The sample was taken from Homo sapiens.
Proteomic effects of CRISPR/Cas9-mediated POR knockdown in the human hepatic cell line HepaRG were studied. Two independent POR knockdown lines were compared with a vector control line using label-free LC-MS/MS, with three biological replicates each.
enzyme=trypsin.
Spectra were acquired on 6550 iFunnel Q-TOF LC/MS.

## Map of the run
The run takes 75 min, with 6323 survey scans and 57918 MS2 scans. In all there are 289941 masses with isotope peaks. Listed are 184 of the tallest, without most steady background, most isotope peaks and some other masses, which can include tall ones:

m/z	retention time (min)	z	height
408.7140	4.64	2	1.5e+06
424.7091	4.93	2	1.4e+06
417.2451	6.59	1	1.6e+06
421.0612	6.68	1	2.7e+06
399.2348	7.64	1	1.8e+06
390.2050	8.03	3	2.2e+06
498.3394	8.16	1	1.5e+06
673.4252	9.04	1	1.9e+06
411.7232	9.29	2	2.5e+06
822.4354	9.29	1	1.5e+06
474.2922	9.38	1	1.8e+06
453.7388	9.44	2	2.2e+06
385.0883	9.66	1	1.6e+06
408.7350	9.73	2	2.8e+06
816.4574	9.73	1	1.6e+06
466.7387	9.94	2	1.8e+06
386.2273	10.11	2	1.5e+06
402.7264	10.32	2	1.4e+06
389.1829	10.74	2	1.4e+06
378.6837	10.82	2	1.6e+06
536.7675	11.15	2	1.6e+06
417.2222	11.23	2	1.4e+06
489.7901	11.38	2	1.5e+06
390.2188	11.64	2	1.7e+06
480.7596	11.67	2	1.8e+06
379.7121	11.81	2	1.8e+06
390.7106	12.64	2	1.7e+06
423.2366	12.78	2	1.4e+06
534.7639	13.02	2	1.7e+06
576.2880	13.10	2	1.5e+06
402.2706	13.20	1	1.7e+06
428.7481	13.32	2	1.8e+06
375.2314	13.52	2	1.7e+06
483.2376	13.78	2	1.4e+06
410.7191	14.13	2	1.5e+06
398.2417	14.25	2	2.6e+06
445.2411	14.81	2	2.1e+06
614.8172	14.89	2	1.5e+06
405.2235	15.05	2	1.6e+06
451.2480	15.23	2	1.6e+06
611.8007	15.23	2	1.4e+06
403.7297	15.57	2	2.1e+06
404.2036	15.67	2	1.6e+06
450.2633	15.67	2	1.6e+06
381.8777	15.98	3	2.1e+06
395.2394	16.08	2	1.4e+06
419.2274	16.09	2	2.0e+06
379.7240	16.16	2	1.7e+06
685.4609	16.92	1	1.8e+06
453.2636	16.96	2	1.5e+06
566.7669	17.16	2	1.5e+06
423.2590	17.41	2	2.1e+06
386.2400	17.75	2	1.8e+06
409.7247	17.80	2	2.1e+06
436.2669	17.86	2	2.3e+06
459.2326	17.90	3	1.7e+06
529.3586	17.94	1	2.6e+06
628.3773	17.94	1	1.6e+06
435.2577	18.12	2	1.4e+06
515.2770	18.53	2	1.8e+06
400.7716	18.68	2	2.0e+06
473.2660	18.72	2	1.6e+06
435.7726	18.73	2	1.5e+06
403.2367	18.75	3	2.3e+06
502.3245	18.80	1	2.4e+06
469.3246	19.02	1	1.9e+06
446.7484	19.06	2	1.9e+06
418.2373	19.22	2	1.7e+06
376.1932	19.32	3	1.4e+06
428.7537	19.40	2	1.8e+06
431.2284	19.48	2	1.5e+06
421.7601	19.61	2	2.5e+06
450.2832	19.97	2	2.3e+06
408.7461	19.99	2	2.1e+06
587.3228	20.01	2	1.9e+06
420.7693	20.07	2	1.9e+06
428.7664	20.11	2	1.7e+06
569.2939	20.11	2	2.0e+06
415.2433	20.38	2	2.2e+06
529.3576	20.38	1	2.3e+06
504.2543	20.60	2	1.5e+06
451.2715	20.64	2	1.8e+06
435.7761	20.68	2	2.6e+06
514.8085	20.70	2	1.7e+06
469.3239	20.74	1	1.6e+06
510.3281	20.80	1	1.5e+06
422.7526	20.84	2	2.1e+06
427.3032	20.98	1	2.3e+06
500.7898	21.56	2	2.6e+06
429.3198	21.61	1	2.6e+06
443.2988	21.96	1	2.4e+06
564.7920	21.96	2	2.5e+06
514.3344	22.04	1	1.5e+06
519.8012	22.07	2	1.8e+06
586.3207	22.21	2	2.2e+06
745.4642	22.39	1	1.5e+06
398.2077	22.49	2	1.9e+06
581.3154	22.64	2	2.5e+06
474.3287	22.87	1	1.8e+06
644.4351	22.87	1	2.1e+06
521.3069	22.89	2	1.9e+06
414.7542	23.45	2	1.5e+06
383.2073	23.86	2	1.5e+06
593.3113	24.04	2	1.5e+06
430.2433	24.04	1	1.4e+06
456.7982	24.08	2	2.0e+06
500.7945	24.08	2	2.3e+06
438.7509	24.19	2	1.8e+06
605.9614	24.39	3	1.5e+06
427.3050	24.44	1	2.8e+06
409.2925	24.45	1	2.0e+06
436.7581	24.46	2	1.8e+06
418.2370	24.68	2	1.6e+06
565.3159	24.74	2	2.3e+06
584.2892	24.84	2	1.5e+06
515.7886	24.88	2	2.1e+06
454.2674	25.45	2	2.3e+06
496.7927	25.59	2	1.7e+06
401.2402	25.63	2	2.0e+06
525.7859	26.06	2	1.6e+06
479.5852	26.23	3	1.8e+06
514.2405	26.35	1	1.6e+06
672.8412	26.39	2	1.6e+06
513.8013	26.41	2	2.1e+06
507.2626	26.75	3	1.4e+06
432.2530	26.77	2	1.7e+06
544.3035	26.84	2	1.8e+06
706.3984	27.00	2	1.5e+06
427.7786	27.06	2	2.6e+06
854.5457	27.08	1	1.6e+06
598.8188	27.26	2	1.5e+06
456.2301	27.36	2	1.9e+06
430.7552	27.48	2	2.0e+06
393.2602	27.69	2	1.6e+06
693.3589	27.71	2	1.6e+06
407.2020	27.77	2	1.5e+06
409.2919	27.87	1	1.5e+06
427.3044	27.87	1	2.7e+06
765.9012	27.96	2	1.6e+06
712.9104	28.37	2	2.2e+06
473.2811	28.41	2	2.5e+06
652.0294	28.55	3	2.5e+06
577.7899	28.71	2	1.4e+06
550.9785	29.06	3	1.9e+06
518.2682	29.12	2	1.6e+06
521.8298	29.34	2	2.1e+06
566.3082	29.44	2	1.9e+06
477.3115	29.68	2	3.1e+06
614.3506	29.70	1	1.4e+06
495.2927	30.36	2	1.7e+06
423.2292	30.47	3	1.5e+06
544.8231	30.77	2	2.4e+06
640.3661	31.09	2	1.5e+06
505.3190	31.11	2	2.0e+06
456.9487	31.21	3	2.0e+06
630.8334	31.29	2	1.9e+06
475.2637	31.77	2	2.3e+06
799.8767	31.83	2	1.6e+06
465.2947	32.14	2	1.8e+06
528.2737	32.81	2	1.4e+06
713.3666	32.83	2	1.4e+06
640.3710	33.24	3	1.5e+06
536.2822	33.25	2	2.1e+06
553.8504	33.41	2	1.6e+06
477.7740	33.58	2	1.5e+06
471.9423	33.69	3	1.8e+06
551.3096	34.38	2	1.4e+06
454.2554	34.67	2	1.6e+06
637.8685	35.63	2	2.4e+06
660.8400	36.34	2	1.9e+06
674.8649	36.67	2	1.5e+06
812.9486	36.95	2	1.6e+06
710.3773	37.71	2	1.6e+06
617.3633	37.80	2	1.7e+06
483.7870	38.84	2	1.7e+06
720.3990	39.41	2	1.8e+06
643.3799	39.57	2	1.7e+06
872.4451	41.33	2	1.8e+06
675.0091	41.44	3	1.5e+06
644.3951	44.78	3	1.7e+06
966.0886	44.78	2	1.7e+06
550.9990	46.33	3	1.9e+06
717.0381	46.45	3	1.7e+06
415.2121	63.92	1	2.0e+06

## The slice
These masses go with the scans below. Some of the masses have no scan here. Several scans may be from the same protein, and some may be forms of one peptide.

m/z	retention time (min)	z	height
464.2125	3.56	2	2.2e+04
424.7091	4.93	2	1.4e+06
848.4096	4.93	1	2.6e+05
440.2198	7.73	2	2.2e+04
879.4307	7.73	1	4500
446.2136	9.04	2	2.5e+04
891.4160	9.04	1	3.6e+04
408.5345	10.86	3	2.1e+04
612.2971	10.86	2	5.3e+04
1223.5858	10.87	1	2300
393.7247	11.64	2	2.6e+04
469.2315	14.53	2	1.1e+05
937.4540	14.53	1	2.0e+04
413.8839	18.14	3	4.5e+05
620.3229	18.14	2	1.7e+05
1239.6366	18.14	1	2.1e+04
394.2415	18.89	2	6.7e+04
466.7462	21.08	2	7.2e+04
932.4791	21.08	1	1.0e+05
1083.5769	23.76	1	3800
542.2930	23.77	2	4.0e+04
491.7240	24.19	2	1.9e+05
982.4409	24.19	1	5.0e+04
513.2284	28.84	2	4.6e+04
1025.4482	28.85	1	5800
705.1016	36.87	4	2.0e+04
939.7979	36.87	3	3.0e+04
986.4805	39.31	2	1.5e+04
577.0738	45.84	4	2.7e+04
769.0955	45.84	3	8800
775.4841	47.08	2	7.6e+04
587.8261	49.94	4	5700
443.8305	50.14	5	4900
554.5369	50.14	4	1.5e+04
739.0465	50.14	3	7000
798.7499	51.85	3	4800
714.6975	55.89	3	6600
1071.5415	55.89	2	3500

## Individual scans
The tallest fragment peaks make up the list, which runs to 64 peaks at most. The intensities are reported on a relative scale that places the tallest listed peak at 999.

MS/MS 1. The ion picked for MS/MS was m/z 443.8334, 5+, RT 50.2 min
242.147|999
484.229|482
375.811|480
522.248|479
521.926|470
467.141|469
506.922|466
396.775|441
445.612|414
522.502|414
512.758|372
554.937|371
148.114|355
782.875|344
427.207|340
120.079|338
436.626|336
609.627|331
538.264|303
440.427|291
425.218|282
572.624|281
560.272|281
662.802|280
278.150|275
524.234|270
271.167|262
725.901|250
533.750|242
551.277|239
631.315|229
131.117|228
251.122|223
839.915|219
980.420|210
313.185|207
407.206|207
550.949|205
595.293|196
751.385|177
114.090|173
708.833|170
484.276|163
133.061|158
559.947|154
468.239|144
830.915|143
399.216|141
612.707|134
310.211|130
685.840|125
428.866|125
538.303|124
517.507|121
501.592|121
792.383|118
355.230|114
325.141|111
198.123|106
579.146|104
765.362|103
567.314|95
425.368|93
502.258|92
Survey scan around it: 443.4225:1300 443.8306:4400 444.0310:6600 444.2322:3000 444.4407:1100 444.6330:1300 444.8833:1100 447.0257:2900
Putative peptide: LQLETEIEALKEELLFMK plus a potassium ion in place of a proton (+37.956 Da), site not determined (fairly confident, 90%)
Protein: Keratin, type I cytoskeletal 18 (KRT18, P05783) (or a close relative)
Fragment annotation:
y2+	278.150
y3+	425.218
y4+	538.303
y8++	538.264
y12++	751.385
b2+	242.147
b3+	355.230
b4+	484.276
b13++	782.875
y3-H2O+	407.206
y11-H2O++	685.840
b5-H2O+	567.314
b14-NH3++	830.915
precursor-NH3^5	440.427
imm(F)	120.079

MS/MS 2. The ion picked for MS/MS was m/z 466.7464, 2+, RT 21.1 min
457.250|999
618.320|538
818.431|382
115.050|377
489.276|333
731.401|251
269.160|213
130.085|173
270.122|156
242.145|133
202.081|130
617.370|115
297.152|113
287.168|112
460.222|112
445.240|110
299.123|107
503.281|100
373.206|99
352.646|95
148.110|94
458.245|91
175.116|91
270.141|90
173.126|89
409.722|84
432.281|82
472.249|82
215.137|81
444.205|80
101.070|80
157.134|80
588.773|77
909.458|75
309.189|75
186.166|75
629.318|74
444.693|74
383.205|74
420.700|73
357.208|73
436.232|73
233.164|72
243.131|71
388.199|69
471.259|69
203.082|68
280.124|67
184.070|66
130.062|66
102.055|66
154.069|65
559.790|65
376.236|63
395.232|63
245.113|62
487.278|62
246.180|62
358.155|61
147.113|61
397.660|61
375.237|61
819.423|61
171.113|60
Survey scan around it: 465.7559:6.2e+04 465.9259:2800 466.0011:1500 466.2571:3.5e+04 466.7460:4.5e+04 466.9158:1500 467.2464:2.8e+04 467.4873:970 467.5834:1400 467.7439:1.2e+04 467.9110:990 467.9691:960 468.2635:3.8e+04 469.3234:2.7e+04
Putative peptide: (+43.01)-ASLENSLR (fairly confident, 85%) / something unlisted (doubtful, 15%)
Protein: Keratin, type I cytoskeletal 18 (KRT18, P05783) (or a close relative)
Fragment annotation:
y1+	175.116
y3+	375.237
y4+	489.276
y5+	618.320
y6+	731.401
y7+	818.431
y7++	409.722
b1+	115.050
b2+	202.081
b4+	444.205
y4-H2O+	471.259
y4-NH3+	472.249
b2-H2O+	184.070
b3-H2O+	297.152
a3+	287.168
imm(E)	102.055

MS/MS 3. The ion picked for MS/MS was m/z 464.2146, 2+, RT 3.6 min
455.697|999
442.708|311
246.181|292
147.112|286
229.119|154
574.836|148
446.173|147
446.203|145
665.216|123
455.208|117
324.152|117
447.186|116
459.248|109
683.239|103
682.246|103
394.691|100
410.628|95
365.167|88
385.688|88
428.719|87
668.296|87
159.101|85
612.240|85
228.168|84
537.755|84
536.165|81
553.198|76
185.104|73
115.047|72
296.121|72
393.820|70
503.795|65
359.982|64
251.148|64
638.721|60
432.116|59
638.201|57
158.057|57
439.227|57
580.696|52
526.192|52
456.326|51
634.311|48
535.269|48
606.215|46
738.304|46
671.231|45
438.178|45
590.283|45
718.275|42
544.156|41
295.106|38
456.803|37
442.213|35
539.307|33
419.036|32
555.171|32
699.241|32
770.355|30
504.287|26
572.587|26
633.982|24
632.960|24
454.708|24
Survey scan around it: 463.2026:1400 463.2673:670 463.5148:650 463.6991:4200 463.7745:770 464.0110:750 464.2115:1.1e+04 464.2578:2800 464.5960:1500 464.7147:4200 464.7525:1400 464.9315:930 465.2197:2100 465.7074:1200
Putative peptide: (+43.01)-NHEEEVK (leaning, 80%) / something unlisted (doubtful, 20%)
Protein: Keratin, type I cytoskeletal 18 (KRT18, P05783) (or a close relative), if the peptide is right
Fragment annotation:
y1+	147.112
y2+	246.181
y6+	770.355
y6++	385.688
b1+	158.057
b4+	553.198
b5+	682.246
y2-H2O+	228.168
b4-NH3+	536.165
b5-NH3+	665.216
precursor-H2O++	455.208
precursor-NH3++	455.697

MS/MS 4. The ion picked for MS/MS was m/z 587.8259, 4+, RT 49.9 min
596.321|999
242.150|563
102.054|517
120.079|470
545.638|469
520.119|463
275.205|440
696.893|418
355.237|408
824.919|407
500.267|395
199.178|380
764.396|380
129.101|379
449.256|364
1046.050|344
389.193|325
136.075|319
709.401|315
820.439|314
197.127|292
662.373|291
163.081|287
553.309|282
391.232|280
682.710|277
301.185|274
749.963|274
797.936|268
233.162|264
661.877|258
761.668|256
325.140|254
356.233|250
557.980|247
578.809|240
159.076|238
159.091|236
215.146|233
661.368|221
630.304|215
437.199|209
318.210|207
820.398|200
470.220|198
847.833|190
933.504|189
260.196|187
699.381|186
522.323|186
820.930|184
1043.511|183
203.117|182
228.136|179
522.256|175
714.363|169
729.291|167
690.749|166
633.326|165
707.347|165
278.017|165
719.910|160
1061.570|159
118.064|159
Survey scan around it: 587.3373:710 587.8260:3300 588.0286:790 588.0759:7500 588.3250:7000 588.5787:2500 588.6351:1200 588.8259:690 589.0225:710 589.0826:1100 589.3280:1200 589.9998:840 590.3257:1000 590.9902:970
Putative peptide: LQLETEIEALKEELLFMK(+43.01)K (fairly confident, 85%) / LQLETEIEALKEELLFMKK(+43.01) (doubtful, 5%)
The peaks do not settle the modification site.
Protein: Keratin, type I cytoskeletal 18 (KRT18, P05783) (or a close relative)
Fragment annotation, taking the likeliest candidate:
y2+	318.210
y3+	449.256
y4+	596.321
y5+	709.401
y10++	661.368
y11++	696.893
y13+++	545.638
b2+	242.150
b3+	355.237
b6+	714.363
b12++	699.381
b14++	820.439
y1-H2O+	129.101
y2-NH3+	301.185
y7-H2O+	933.504
internal LKEE	500.267
imm(E)	102.054
imm(F)	120.079

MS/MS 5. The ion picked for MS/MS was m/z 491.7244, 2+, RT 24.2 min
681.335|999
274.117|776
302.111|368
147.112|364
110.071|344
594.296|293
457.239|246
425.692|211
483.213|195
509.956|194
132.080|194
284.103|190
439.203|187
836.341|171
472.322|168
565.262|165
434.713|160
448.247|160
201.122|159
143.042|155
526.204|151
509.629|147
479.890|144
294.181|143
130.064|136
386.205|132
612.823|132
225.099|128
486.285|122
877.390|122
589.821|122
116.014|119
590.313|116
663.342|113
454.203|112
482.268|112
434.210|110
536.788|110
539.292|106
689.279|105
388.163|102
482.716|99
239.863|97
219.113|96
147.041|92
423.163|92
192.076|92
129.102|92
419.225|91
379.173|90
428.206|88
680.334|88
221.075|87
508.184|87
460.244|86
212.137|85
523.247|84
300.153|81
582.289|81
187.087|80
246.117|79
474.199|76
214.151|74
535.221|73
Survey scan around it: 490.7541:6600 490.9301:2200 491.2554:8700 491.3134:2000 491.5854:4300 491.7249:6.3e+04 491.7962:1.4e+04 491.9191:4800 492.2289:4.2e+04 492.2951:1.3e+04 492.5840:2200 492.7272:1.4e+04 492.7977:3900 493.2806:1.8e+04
Putative peptide: DWSHYFK (confident, 99%)
Protein: Keratin, type I cytoskeletal 18 (KRT18, P05783) (or a close relative)
Fragment annotation:
y1+	147.112
y2+	294.181
y3+	457.239
y4+	594.296
y5+	681.335
y6++	434.210
b2+	302.111
b4+	526.204
b5+	689.279
b6+	836.341
y1-H2O+	129.102
y6-NH3++	425.692
b2-H2O+	284.103
b4-H2O+	508.184
a2+	274.117
precursor-H2O++	482.716
precursor-NH3++	483.213
internal SH	225.099
internal SHY	388.163
imm(H)	110.071

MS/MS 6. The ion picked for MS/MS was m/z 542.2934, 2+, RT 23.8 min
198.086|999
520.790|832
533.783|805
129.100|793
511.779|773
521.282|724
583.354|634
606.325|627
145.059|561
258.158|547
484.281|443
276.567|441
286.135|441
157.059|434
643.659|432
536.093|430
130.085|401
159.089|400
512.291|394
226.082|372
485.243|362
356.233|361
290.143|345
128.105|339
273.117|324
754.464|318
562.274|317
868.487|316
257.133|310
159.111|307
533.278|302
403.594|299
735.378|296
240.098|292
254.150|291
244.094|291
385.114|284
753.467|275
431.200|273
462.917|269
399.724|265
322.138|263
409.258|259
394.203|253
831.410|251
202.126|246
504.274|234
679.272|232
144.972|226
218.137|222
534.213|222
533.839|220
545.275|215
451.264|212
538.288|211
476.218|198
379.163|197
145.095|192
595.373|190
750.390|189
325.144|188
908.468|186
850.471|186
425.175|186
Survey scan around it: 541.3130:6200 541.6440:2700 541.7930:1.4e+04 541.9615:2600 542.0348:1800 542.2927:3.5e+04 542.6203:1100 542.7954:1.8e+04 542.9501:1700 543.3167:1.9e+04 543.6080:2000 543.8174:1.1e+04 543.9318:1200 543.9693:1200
Putative peptide: (+43.01)-TADGIVSHLK (fairly confident, 90%)
Protein: Protein disulfide-isomerase A3 (PDIA3, P30101)
Fragment annotation:
y4+	484.281
y5+	583.354
y7+	753.467
y8+	868.487
b1+	145.059
y1-H2O+	129.100
y1-NH3+	130.085
y8-H2O+	850.471
b2-H2O+	198.086
precursor-H2O++	533.278
precursor-NH3++	533.783

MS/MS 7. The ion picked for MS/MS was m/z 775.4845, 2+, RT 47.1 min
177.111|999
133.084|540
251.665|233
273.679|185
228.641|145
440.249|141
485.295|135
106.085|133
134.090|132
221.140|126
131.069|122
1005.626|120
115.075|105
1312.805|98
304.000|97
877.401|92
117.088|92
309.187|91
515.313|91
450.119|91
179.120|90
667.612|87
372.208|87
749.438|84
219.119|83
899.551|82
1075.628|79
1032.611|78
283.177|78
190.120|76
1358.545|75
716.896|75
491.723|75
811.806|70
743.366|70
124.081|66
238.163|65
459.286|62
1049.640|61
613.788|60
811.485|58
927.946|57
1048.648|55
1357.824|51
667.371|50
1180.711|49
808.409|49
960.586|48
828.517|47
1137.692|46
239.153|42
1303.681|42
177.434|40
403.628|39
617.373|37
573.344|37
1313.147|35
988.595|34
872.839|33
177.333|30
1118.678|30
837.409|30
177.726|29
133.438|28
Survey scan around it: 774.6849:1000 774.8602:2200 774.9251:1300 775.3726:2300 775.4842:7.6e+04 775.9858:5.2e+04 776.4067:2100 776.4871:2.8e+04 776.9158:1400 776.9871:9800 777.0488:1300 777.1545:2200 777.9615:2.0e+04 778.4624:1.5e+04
Putative peptide: unassigned

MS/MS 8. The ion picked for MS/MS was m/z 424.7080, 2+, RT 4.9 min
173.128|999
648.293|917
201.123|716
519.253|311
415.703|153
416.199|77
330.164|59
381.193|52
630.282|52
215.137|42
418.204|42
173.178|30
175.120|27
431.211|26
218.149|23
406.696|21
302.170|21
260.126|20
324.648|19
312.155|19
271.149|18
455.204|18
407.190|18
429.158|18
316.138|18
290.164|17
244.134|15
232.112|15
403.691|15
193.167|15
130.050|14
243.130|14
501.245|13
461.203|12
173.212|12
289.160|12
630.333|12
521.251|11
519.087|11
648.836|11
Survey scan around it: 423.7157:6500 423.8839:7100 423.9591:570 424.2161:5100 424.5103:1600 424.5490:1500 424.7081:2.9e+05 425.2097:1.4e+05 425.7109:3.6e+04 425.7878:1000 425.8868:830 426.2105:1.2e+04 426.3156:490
Putative peptide: SLETENR (confident, 99%)
Protein: Keratin, type I cytoskeletal 18 (KRT18, P05783) (or a close relative)
Fragment annotation:
y1+	175.120
y2+	289.160
y3+	418.204
y4+	519.253
y4++	260.126
y5+	648.293
y5++	324.648
y6++	381.193
b2+	201.123
b3+	330.164
b4+	431.211
y2-H2O+	271.149
y4-H2O+	501.245
y5-H2O+	630.282
y5-NH3++	316.138
b3-H2O+	312.155
a2+	173.128
a3+	302.170
precursor-H2O++	415.703
precursor-NH3++	416.199

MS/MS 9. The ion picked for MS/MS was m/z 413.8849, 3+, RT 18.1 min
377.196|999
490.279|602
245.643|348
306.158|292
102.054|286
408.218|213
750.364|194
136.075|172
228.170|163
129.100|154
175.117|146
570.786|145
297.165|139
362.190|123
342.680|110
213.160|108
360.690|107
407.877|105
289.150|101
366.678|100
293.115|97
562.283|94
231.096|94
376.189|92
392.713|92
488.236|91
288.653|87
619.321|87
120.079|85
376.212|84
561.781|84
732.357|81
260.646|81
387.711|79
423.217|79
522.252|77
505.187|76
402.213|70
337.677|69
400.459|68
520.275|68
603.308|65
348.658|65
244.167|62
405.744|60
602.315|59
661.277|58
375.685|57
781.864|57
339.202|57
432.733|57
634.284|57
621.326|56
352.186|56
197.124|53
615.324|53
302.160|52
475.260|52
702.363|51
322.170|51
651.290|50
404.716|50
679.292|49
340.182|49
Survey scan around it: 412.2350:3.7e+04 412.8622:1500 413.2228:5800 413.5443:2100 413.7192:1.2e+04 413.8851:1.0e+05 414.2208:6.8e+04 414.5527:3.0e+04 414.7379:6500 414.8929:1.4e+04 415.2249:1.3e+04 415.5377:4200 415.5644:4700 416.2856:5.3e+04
Putative peptide: VKYETELAMR (confident, 99%)
Protein: Keratin, type I cytoskeletal 18 (KRT18, P05783) (or a close relative)
Fragment annotation:
y1+	175.117
y2+	306.158
y3+	377.196
y4+	490.279
y4++	245.643
y5+	619.321
y6++	360.690
y9++	570.786
b2+	228.170
b4+	520.275
b5+	621.326
b6+	750.364
b6++	375.685
y6-H2O+	702.363
y9-H2O++	561.781
b5-H2O+	603.308
b5-H2O++	302.160
b6-H2O+	732.357
b6-H2O++	366.678
precursor-H2O+++	407.877
internal ET	231.096
internal YE	293.115
internal KYET	522.252
imm(E)	102.054
imm(Y)	136.075
y9-H2O++ isotope	562.283

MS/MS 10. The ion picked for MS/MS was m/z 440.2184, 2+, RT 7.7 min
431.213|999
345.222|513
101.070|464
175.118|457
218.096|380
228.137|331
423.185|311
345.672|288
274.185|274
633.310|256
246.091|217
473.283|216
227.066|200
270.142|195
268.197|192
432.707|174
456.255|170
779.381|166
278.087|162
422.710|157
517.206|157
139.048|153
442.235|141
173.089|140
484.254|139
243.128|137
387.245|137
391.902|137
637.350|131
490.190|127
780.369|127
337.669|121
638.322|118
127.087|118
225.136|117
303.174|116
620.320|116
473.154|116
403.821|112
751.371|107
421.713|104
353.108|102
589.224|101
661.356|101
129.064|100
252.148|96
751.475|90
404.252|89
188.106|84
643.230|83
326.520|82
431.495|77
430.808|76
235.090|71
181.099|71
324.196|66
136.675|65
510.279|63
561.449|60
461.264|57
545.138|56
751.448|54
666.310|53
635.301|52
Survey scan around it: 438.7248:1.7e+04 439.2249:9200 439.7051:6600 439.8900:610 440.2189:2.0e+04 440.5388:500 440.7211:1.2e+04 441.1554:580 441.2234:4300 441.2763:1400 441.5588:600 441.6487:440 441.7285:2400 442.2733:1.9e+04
Putative peptide: QDYQAVR (confident, 99%)
Protein: Plasma membrane calcium-transporting ATPase 4 (ATP2B4, P23634)
Fragment annotation:
y1+	175.118
y2+	274.185
y3+	345.222
y4+	473.283
y6+	751.371
y4-NH3+	456.255
b2-NH3+	227.066
b4-H2O+	517.206
b5-NH3+	589.224
a1+	101.070
precursor-H2O++	431.213

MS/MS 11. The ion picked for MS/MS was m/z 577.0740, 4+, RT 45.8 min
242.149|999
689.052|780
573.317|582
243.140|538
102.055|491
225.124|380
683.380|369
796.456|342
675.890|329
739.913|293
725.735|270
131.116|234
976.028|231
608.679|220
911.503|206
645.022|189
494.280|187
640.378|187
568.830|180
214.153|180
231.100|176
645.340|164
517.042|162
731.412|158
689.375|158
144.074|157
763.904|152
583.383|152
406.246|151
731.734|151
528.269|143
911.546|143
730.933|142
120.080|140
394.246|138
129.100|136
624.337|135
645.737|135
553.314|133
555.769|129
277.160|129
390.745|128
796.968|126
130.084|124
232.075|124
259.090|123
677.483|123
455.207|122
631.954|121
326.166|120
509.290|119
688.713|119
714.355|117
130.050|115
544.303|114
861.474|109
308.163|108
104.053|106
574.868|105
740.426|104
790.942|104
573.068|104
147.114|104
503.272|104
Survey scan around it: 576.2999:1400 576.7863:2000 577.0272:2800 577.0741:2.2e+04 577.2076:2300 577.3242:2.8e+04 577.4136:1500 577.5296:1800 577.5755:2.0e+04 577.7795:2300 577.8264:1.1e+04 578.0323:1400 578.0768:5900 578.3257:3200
Against scan 4, this peptide measures about 43.01 Da lighter. Recurring here: scan 4's b2+ and b6+. Moved by the same mass: that scan's y3+ to 406.246, y4+ to 553.314.
Putative peptide: LQLETEIEALKEELLFMKK (confident, 99%)
Protein: Keratin, type I cytoskeletal 18 (KRT18, P05783) (or a close relative)
Fragment annotation:
y1+	147.114
y3+	406.246
y4+	553.314
y4++	277.160
y12++	739.913
y13++	796.456
y15++	911.503
y16++	976.028
y17+++	688.713
y18+++	731.412
b2+	242.149
b6+	714.355
b13++	763.904
y1-H2O+	129.100
y1-NH3+	130.084
b2-NH3+	225.124
a2+	214.153
imm(E)	102.055
imm(M)	104.053
imm(F)	120.080

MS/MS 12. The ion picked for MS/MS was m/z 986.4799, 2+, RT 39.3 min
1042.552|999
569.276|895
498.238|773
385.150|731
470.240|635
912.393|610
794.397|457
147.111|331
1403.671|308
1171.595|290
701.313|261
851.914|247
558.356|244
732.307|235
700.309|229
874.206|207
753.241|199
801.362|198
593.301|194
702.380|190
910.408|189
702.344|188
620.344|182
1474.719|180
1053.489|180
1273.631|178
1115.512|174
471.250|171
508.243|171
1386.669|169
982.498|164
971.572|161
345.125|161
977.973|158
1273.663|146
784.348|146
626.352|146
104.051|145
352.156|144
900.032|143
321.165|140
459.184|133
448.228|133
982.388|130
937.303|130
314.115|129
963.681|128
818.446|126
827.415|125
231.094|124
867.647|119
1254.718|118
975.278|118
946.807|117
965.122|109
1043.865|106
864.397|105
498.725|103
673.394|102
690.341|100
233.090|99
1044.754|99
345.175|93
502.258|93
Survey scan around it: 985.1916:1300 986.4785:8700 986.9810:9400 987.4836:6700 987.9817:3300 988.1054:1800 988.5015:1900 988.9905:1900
Putative peptide: C(+39.99)IGAIAMTEPGAGSDLQGIK (leaning, 70%) / something unlisted (doubtful, 30%)
Protein: Long-chain specific acyl-CoA dehydrogenase, mitochondrial (ACADL, P28330), if the peptide is right
Fragment annotation:
y1+	147.111
y5+	558.356
y6+	673.394
y11+	1042.552
y12+	1171.595
y14+	1403.671
y14++	702.344
y15+	1474.719
y16++	794.397
b3+	314.115
b4+	385.150
b5+	498.238
b6+	569.276
b7+	700.309
b8+	801.362
y14-NH3+	1386.669
b9-H2O+	912.393
a5+	470.240
precursor-NH3++	977.973
imm(M)	104.051

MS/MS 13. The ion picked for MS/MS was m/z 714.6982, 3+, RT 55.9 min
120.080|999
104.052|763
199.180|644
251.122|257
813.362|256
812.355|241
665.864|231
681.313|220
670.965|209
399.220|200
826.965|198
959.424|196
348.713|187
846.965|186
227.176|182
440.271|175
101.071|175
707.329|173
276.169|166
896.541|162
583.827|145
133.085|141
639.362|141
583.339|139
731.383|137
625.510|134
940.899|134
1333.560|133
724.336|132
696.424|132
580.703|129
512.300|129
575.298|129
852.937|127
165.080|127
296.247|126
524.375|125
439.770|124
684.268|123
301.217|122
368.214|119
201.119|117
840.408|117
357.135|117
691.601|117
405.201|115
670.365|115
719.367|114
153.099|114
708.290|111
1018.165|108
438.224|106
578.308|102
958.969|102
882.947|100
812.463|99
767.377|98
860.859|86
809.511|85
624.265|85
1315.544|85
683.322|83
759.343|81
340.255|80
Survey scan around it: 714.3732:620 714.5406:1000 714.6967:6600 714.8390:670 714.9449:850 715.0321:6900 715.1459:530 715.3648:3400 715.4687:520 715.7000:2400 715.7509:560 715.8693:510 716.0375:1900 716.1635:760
Putative peptide: LLIADVAISASEFMFEETR (confident, 99%)
Protein: Long-chain specific acyl-CoA dehydrogenase, mitochondrial (ACADL, P28330)
Fragment annotation:
y2+	276.169
y3+	405.201
y5+	681.313
y6+	812.355
y7+	959.424
y11+	1333.560
y13++	759.343
b2+	227.176
b3+	340.255
b7+	696.424
b8+	809.511
b9+	896.541
y11-H2O+	1315.544
a2+	199.180
internal IADV	399.220
imm(M)	104.052
imm(F)	120.080

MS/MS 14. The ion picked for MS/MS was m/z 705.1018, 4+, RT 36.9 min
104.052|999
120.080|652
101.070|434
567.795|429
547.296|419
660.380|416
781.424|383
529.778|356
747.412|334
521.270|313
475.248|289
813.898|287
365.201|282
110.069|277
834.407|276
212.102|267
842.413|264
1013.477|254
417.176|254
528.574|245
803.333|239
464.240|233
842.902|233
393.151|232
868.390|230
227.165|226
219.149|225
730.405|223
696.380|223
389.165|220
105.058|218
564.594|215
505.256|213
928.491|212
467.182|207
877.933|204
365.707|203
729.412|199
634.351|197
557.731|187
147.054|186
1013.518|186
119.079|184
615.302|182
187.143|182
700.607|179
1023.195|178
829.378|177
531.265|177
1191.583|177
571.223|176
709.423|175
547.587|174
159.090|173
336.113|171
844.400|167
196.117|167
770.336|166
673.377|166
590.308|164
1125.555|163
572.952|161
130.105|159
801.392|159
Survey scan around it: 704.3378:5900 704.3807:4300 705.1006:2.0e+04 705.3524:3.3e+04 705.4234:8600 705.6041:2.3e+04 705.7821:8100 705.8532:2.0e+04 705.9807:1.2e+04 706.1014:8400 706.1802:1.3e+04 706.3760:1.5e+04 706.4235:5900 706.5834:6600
Putative peptide: HVGPGVLSMANAGPNTNGSQFFIC(+57.02)TIK (fairly confident, 90%)
Protein: Peptidyl-prolyl cis-trans isomerase F, mitochondrial (PPIF, P30405)
Fragment annotation:
y4+	521.270
y5+	634.351
y6+	781.424
y7+	928.491
y14++	813.898
y15++	842.413
y16++	877.933
b6+	547.296
b7+	660.380
b8+	747.412
b10++	475.248
b13+	1191.583
b8-H2O++	365.201
b18-NH3++	829.378
internal PN	212.102
imm(Q)	101.070
imm(M)	104.052
imm(H)	110.069
imm(F)	120.080

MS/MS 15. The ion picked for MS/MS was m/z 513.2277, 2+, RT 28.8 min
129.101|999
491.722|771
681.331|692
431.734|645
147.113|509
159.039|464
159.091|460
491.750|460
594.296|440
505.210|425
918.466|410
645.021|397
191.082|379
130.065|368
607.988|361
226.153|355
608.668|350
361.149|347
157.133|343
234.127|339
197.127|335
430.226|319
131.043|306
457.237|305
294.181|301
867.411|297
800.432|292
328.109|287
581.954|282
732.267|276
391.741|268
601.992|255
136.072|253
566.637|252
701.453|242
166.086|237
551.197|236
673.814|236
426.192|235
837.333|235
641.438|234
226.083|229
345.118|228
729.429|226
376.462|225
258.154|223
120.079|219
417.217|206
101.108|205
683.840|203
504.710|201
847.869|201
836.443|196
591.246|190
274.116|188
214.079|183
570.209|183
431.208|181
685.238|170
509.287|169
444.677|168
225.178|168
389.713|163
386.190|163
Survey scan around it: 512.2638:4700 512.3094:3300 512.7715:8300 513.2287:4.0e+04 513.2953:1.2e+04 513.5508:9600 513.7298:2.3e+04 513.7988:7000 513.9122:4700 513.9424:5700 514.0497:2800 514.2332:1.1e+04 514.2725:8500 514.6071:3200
Compared with scan 5, the neutral mass is about 43.01 Da heavier. The peaks in common include that scan's y1+, y2+, y3+, y4+ and y5+. Moved by the same mass: scan 5's b2+ to 345.118.
Putative peptide: (+43.01)-DWSHYFK (fairly confident, 85%) / something unlisted (doubtful, 15%)
Protein: Keratin, type I cytoskeletal 18 (KRT18, P05783) (or a close relative)
Fragment annotation:
y1+	147.113
y2+	294.181
y3+	457.237
y4+	594.296
y5+	681.331
y6+	867.411
b1+	159.039
b2+	345.118
b5+	732.267
y1-H2O+	129.101
b4-H2O+	551.197
a1+	131.043
precursor-NH3++	504.710
imm(K)	101.108
imm(F)	120.079
imm(W)	159.091

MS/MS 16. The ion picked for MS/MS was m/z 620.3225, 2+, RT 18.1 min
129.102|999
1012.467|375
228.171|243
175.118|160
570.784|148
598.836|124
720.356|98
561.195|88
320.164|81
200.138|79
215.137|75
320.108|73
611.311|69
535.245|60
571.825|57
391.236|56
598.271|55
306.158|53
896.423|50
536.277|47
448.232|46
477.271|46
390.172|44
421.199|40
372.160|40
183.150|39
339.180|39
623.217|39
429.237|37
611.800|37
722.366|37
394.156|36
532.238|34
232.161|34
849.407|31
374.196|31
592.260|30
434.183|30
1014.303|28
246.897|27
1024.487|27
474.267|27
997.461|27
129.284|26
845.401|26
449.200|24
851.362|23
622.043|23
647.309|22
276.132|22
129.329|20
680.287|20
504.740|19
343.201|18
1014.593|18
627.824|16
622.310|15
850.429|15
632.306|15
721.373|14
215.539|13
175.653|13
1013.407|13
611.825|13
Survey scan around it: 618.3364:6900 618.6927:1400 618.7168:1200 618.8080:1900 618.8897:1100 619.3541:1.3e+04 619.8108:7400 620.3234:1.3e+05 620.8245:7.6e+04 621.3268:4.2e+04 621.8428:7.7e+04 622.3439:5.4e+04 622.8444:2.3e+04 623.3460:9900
Same neutral mass as scan 9, in a different charge state and at about the same time. The peaks in common include scan 9's b2+, y1+, y2+ and y9++.
Putative peptide: VKYETELAMR (confident, 98%)
Protein: Keratin, type I cytoskeletal 18 (KRT18, P05783) (or a close relative)
Fragment annotation:
y1+	175.118
y2+	306.158
y6+	720.356
y7+	849.407
y8+	1012.467
y9++	570.784
b2+	228.171
b3+	391.236
precursor-H2O++	611.311
precursor-NH3++	611.800
internal YET	394.156

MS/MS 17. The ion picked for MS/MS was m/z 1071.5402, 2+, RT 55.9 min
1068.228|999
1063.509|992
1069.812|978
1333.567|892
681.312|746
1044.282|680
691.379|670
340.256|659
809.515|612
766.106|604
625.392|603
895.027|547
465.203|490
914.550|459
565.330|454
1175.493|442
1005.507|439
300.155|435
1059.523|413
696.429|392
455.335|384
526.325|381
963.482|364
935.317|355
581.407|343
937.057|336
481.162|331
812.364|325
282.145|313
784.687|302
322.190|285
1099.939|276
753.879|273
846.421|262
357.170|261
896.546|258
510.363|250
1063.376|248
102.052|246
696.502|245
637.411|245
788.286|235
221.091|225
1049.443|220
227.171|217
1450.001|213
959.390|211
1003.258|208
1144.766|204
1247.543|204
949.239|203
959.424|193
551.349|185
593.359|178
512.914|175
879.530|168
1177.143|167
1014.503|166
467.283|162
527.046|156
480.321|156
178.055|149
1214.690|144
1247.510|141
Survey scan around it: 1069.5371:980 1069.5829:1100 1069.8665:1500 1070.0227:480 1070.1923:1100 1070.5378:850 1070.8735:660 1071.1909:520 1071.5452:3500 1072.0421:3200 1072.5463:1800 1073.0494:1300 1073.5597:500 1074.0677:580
The same neutral mass as scan 13, at another charge and at about the same time. Shared peaks include scan 13's b3+, b7+, b8+, b9+, y5+, y6+, y7+ and y11+.
Putative peptide: LLIADVAISASEFMFEETR (confident, 99%)
Protein: Long-chain specific acyl-CoA dehydrogenase, mitochondrial (ACADL, P28330)
Fragment annotation:
y5+	681.312
y6+	812.364
y7+	959.424
y9+	1175.493
y11+	1333.567
b2+	227.171
b3+	340.256
b5+	526.325
b6+	625.392
b7+	696.429
b8+	809.515
b9+	896.546
internal IAD	300.155

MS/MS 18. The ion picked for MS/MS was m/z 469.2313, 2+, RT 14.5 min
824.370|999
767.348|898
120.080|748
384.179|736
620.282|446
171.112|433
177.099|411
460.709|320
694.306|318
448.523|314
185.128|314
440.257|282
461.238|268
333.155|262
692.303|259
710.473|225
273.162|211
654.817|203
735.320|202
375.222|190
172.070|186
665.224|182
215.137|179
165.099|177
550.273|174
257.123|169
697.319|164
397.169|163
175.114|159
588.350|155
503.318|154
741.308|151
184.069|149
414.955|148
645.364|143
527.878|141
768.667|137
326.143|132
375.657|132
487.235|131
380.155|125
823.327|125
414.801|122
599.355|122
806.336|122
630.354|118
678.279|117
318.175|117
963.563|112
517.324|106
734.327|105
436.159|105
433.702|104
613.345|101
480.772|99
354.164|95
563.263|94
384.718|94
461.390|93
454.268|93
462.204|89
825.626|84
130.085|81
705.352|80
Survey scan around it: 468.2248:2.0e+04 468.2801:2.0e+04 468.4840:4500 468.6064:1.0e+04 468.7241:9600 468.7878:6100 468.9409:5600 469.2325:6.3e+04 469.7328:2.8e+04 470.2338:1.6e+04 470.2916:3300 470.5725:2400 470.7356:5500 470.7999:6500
Putative peptide: IGFGQC(+57.02)AGK (confident, 99%)
Protein: Fumarylacetoacetase (FAH, P16930)
Fragment annotation:
y5+	563.263
y6+	620.282
y7+	767.348
y7++	384.179
y8+	824.370
b2+	171.112
b7+	734.327
y1-NH3+	130.085
internal FGQ	333.155
imm(F)	120.080

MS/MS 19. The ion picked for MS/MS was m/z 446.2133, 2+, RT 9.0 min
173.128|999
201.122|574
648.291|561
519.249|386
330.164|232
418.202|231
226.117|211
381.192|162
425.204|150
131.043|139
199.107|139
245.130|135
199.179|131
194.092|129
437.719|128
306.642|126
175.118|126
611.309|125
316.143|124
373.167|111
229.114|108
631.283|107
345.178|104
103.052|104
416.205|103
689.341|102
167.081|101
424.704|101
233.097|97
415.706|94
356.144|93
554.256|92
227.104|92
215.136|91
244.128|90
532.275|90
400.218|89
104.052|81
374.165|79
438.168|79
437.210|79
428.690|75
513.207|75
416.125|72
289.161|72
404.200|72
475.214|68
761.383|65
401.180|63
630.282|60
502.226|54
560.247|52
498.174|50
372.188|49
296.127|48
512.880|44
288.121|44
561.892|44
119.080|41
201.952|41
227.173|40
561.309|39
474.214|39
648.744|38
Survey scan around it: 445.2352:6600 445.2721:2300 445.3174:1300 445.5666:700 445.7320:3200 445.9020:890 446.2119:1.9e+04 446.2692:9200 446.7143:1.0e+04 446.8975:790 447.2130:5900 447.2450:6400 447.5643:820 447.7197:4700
Compared with scan 8, this peptide measures about 43.01 Da heavier. Recurring here: that scan's y1+, y2+, y3+, y4+, y5+ and y6++. Moved by the same mass: scan 8's b2+ to 244.128, b3+ to 373.167, b4+ to 474.214.
Putative peptide: (+43.01)-SLETENR (fairly confident, 90%)
Protein: Keratin, type I cytoskeletal 18 (KRT18, P05783) (or a close relative)
Fragment annotation:
y1+	175.118
y2+	289.161
y3+	418.202
y4+	519.249
y5+	648.291
y6+	761.383
y6++	381.192
b1+	131.043
b2+	244.128
b3+	373.167
b4+	474.214
y3-NH3+	401.180
y4-NH3+	502.226
y5-H2O+	630.282
y6-H2O++	372.188
b2-H2O+	226.117
a3+	345.178
precursor-H2O++	437.210

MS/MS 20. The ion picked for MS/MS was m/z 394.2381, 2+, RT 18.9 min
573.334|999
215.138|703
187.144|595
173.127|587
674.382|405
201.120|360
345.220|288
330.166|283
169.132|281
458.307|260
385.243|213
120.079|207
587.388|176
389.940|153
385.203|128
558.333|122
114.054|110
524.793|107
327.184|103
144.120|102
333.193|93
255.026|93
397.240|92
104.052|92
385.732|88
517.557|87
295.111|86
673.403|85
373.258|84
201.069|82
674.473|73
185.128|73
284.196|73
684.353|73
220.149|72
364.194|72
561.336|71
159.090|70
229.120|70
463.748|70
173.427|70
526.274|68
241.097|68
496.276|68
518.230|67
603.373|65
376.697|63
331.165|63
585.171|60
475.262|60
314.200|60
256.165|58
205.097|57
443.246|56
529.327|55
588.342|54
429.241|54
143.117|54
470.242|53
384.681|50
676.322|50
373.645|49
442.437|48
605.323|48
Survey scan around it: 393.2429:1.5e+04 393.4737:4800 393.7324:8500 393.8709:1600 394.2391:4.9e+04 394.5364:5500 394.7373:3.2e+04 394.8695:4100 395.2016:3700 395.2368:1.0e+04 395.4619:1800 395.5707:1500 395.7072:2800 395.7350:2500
Putative peptide: LTDIGIR (confident, 98%)
Protein: Long-chain specific acyl-CoA dehydrogenase, mitochondrial (ACADL, P28330)
Fragment annotation:
y3+	345.220
y4+	458.307
y5+	573.334
y6+	674.382
b2+	215.138
b3+	330.166
b4+	443.246
a2+	187.144
internal IGI	284.196

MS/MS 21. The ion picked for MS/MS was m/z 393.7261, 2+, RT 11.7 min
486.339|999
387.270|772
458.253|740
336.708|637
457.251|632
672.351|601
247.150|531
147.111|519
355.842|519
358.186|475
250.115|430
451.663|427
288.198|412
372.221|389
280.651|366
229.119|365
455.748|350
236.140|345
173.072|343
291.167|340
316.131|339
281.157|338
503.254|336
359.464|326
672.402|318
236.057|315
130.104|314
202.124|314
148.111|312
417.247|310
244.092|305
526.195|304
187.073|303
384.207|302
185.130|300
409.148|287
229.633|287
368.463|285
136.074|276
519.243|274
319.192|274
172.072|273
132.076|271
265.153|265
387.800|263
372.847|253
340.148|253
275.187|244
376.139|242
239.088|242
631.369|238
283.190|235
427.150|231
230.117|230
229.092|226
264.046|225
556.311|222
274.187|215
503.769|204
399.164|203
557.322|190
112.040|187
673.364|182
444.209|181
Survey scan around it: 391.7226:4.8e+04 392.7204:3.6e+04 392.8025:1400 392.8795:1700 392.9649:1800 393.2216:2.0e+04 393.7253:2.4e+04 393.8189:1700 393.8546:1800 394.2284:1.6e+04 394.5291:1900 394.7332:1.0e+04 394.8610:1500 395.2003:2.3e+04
Putative peptide: NGEVVLR (leaning, 65%) / GGGEVIVR (doubtful, 5%) / something unlisted (doubtful, 30%)
Another sequence also explains some of the peaks.
Fragment annotation, taking the likeliest candidate:
y2+	288.198
y3+	387.270
y4+	486.339
y6+	672.402
y6++	336.708
b2+	172.072

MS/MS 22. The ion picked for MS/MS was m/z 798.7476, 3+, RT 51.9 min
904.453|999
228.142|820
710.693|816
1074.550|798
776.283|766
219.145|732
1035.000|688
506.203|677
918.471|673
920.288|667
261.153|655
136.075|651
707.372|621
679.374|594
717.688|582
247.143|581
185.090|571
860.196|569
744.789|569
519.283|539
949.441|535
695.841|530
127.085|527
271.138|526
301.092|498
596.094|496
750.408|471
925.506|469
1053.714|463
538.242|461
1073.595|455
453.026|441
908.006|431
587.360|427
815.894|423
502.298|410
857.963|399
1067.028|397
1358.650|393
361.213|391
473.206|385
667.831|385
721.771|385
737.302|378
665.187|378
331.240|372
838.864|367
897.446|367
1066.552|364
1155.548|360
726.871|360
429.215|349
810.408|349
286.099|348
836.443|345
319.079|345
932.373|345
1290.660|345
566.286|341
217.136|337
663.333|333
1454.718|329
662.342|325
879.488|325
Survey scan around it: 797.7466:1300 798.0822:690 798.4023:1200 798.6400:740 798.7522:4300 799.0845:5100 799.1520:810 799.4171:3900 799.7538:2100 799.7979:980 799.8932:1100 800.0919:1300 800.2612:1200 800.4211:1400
Putative peptide: FVPSNPIGILTTSYC(+57.02)ELLQNK (fairly confident, 90%)
Protein: Protein phosphatase PTC7 homolog (PPTC7, Q8NI37)
Fragment annotation:
y2+	261.153
y4+	502.298
y7+	904.453
y19++	1074.550
b2+	247.143
b9+	925.506
imm(Y)	136.075

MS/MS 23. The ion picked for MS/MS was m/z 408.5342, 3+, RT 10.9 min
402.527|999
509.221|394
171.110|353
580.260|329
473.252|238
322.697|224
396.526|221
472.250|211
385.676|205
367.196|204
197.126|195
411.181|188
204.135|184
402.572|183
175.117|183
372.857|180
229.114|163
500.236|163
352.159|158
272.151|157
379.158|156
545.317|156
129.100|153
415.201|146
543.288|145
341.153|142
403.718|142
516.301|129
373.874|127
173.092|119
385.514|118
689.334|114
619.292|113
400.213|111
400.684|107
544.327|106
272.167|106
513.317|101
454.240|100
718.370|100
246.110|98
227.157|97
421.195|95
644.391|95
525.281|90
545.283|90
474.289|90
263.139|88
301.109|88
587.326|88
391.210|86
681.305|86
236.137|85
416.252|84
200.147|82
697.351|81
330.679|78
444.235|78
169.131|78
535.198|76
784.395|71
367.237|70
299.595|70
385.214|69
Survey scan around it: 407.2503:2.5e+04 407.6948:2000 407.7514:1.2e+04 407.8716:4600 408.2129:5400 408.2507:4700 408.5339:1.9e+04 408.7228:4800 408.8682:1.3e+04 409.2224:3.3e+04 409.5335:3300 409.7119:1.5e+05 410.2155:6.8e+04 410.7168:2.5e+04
Putative peptide: RLDSATAC(+57.02)MAK (confident, 99%)
Protein: Long-chain specific acyl-CoA dehydrogenase, mitochondrial (ACADL, P28330)
Fragment annotation:
y4+	509.221
y5+	580.260
y6+	681.305
y6++	341.153
b3+	385.214
b4+	472.250
b5+	543.288
b5++	272.151
y8-H2O++	411.181
b4-H2O+	454.240
b5-H2O+	525.281
b5-H2O++	263.139
b7-H2O+	697.351
precursor-H2O+++	402.527

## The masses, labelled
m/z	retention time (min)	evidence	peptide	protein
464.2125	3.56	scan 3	(+43.01)-NHEEEVK (uncertain)	KRT18 (or a close relative), if the peptide is right
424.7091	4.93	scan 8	SLETENR	KRT18 (or a close relative)
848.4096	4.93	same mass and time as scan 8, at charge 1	SLETENR	KRT18 (or a close relative)
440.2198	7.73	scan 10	QDYQAVR	ATP2B4
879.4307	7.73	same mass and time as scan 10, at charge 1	QDYQAVR	ATP2B4
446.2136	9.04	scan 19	(+43.01)-SLETENR	KRT18 (or a close relative)
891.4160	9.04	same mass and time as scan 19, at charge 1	(+43.01)-SLETENR	KRT18 (or a close relative)
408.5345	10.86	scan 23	RLDSATAC(+57.02)MAK	ACADL
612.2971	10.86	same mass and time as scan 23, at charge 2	RLDSATAC(+57.02)MAK	ACADL
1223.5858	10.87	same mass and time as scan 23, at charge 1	RLDSATAC(+57.02)MAK	ACADL
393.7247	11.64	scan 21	NGEVVLR (uncertain)	-
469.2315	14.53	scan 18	IGFGQC(+57.02)AGK	FAH
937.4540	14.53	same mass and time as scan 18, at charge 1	IGFGQC(+57.02)AGK	FAH
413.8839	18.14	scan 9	VKYETELAMR	KRT18 (or a close relative)
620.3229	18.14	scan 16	VKYETELAMR	KRT18 (or a close relative)
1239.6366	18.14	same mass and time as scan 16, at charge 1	VKYETELAMR	KRT18 (or a close relative)
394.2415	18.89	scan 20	LTDIGIR	ACADL
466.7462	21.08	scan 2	(+43.01)-ASLENSLR	KRT18 (or a close relative)
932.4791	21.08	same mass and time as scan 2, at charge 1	(+43.01)-ASLENSLR	KRT18 (or a close relative)
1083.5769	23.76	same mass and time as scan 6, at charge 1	(+43.01)-TADGIVSHLK	PDIA3
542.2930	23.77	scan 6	(+43.01)-TADGIVSHLK	PDIA3
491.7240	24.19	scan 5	DWSHYFK	KRT18 (or a close relative)
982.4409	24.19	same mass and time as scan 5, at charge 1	DWSHYFK	KRT18 (or a close relative)
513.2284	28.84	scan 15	(+43.01)-DWSHYFK	KRT18 (or a close relative)
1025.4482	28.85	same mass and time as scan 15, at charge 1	(+43.01)-DWSHYFK	KRT18 (or a close relative)
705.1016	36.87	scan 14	HVGPGVLSMANAGPNTNGSQFFIC(+57.02)TIK	PPIF
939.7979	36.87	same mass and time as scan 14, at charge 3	HVGPGVLSMANAGPNTNGSQFFIC(+57.02)TIK	PPIF
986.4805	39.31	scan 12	C(+39.99)IGAIAMTEPGAGSDLQGIK (uncertain)	ACADL, if the peptide is right
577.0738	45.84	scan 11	LQLETEIEALKEELLFMKK	KRT18 (or a close relative)
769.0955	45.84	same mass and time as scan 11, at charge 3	LQLETEIEALKEELLFMKK	KRT18 (or a close relative)
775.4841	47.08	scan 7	unlabelled	-
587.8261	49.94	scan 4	LQLETEIEALKEELLFMK(+43.01)K (site uncertain)	KRT18 (or a close relative)
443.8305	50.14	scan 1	LQLETEIEALKEELLFMK + a potassium ion in place of a proton (+37.956 Da) (site open)	KRT18 (or a close relative)
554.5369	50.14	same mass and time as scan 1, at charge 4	LQLETEIEALKEELLFMK with a potassium ion in place of a proton (+37.956 Da) (unlocalised)	KRT18 (or a close relative)
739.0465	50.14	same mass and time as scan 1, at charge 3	LQLETEIEALKEELLFMK with a potassium ion in place of a proton (+37.956 Da); the site is not settled	KRT18 (or a close relative)
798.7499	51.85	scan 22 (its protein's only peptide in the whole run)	FVPSNPIGILTTSYC(+57.02)ELLQNK	PPTC7 (rests on one peptide)
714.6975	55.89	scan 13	LLIADVAISASEFMFEETR	ACADL
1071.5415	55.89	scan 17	LLIADVAISASEFMFEETR	ACADL

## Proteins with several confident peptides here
- Scans 1, 2, 4, 5, 8, 9, 11, 15, 16 and 19: 6 peptides of Keratin, type I cytoskeletal 18 (KRT18, P05783). These scans cover residues 100-106, 125-131, 166-175, 197-215 and 318-325 of its 430 residues. Scan 3 may belong here too.
- Scans 13, 17, 20 and 23: 3 peptides of Long-chain specific acyl-CoA dehydrogenase, mitochondrial (ACADL, P28330). These scans cover residues 44-50, 293-311 and 359-369 of its 430 residues. Scan 12 may belong here too.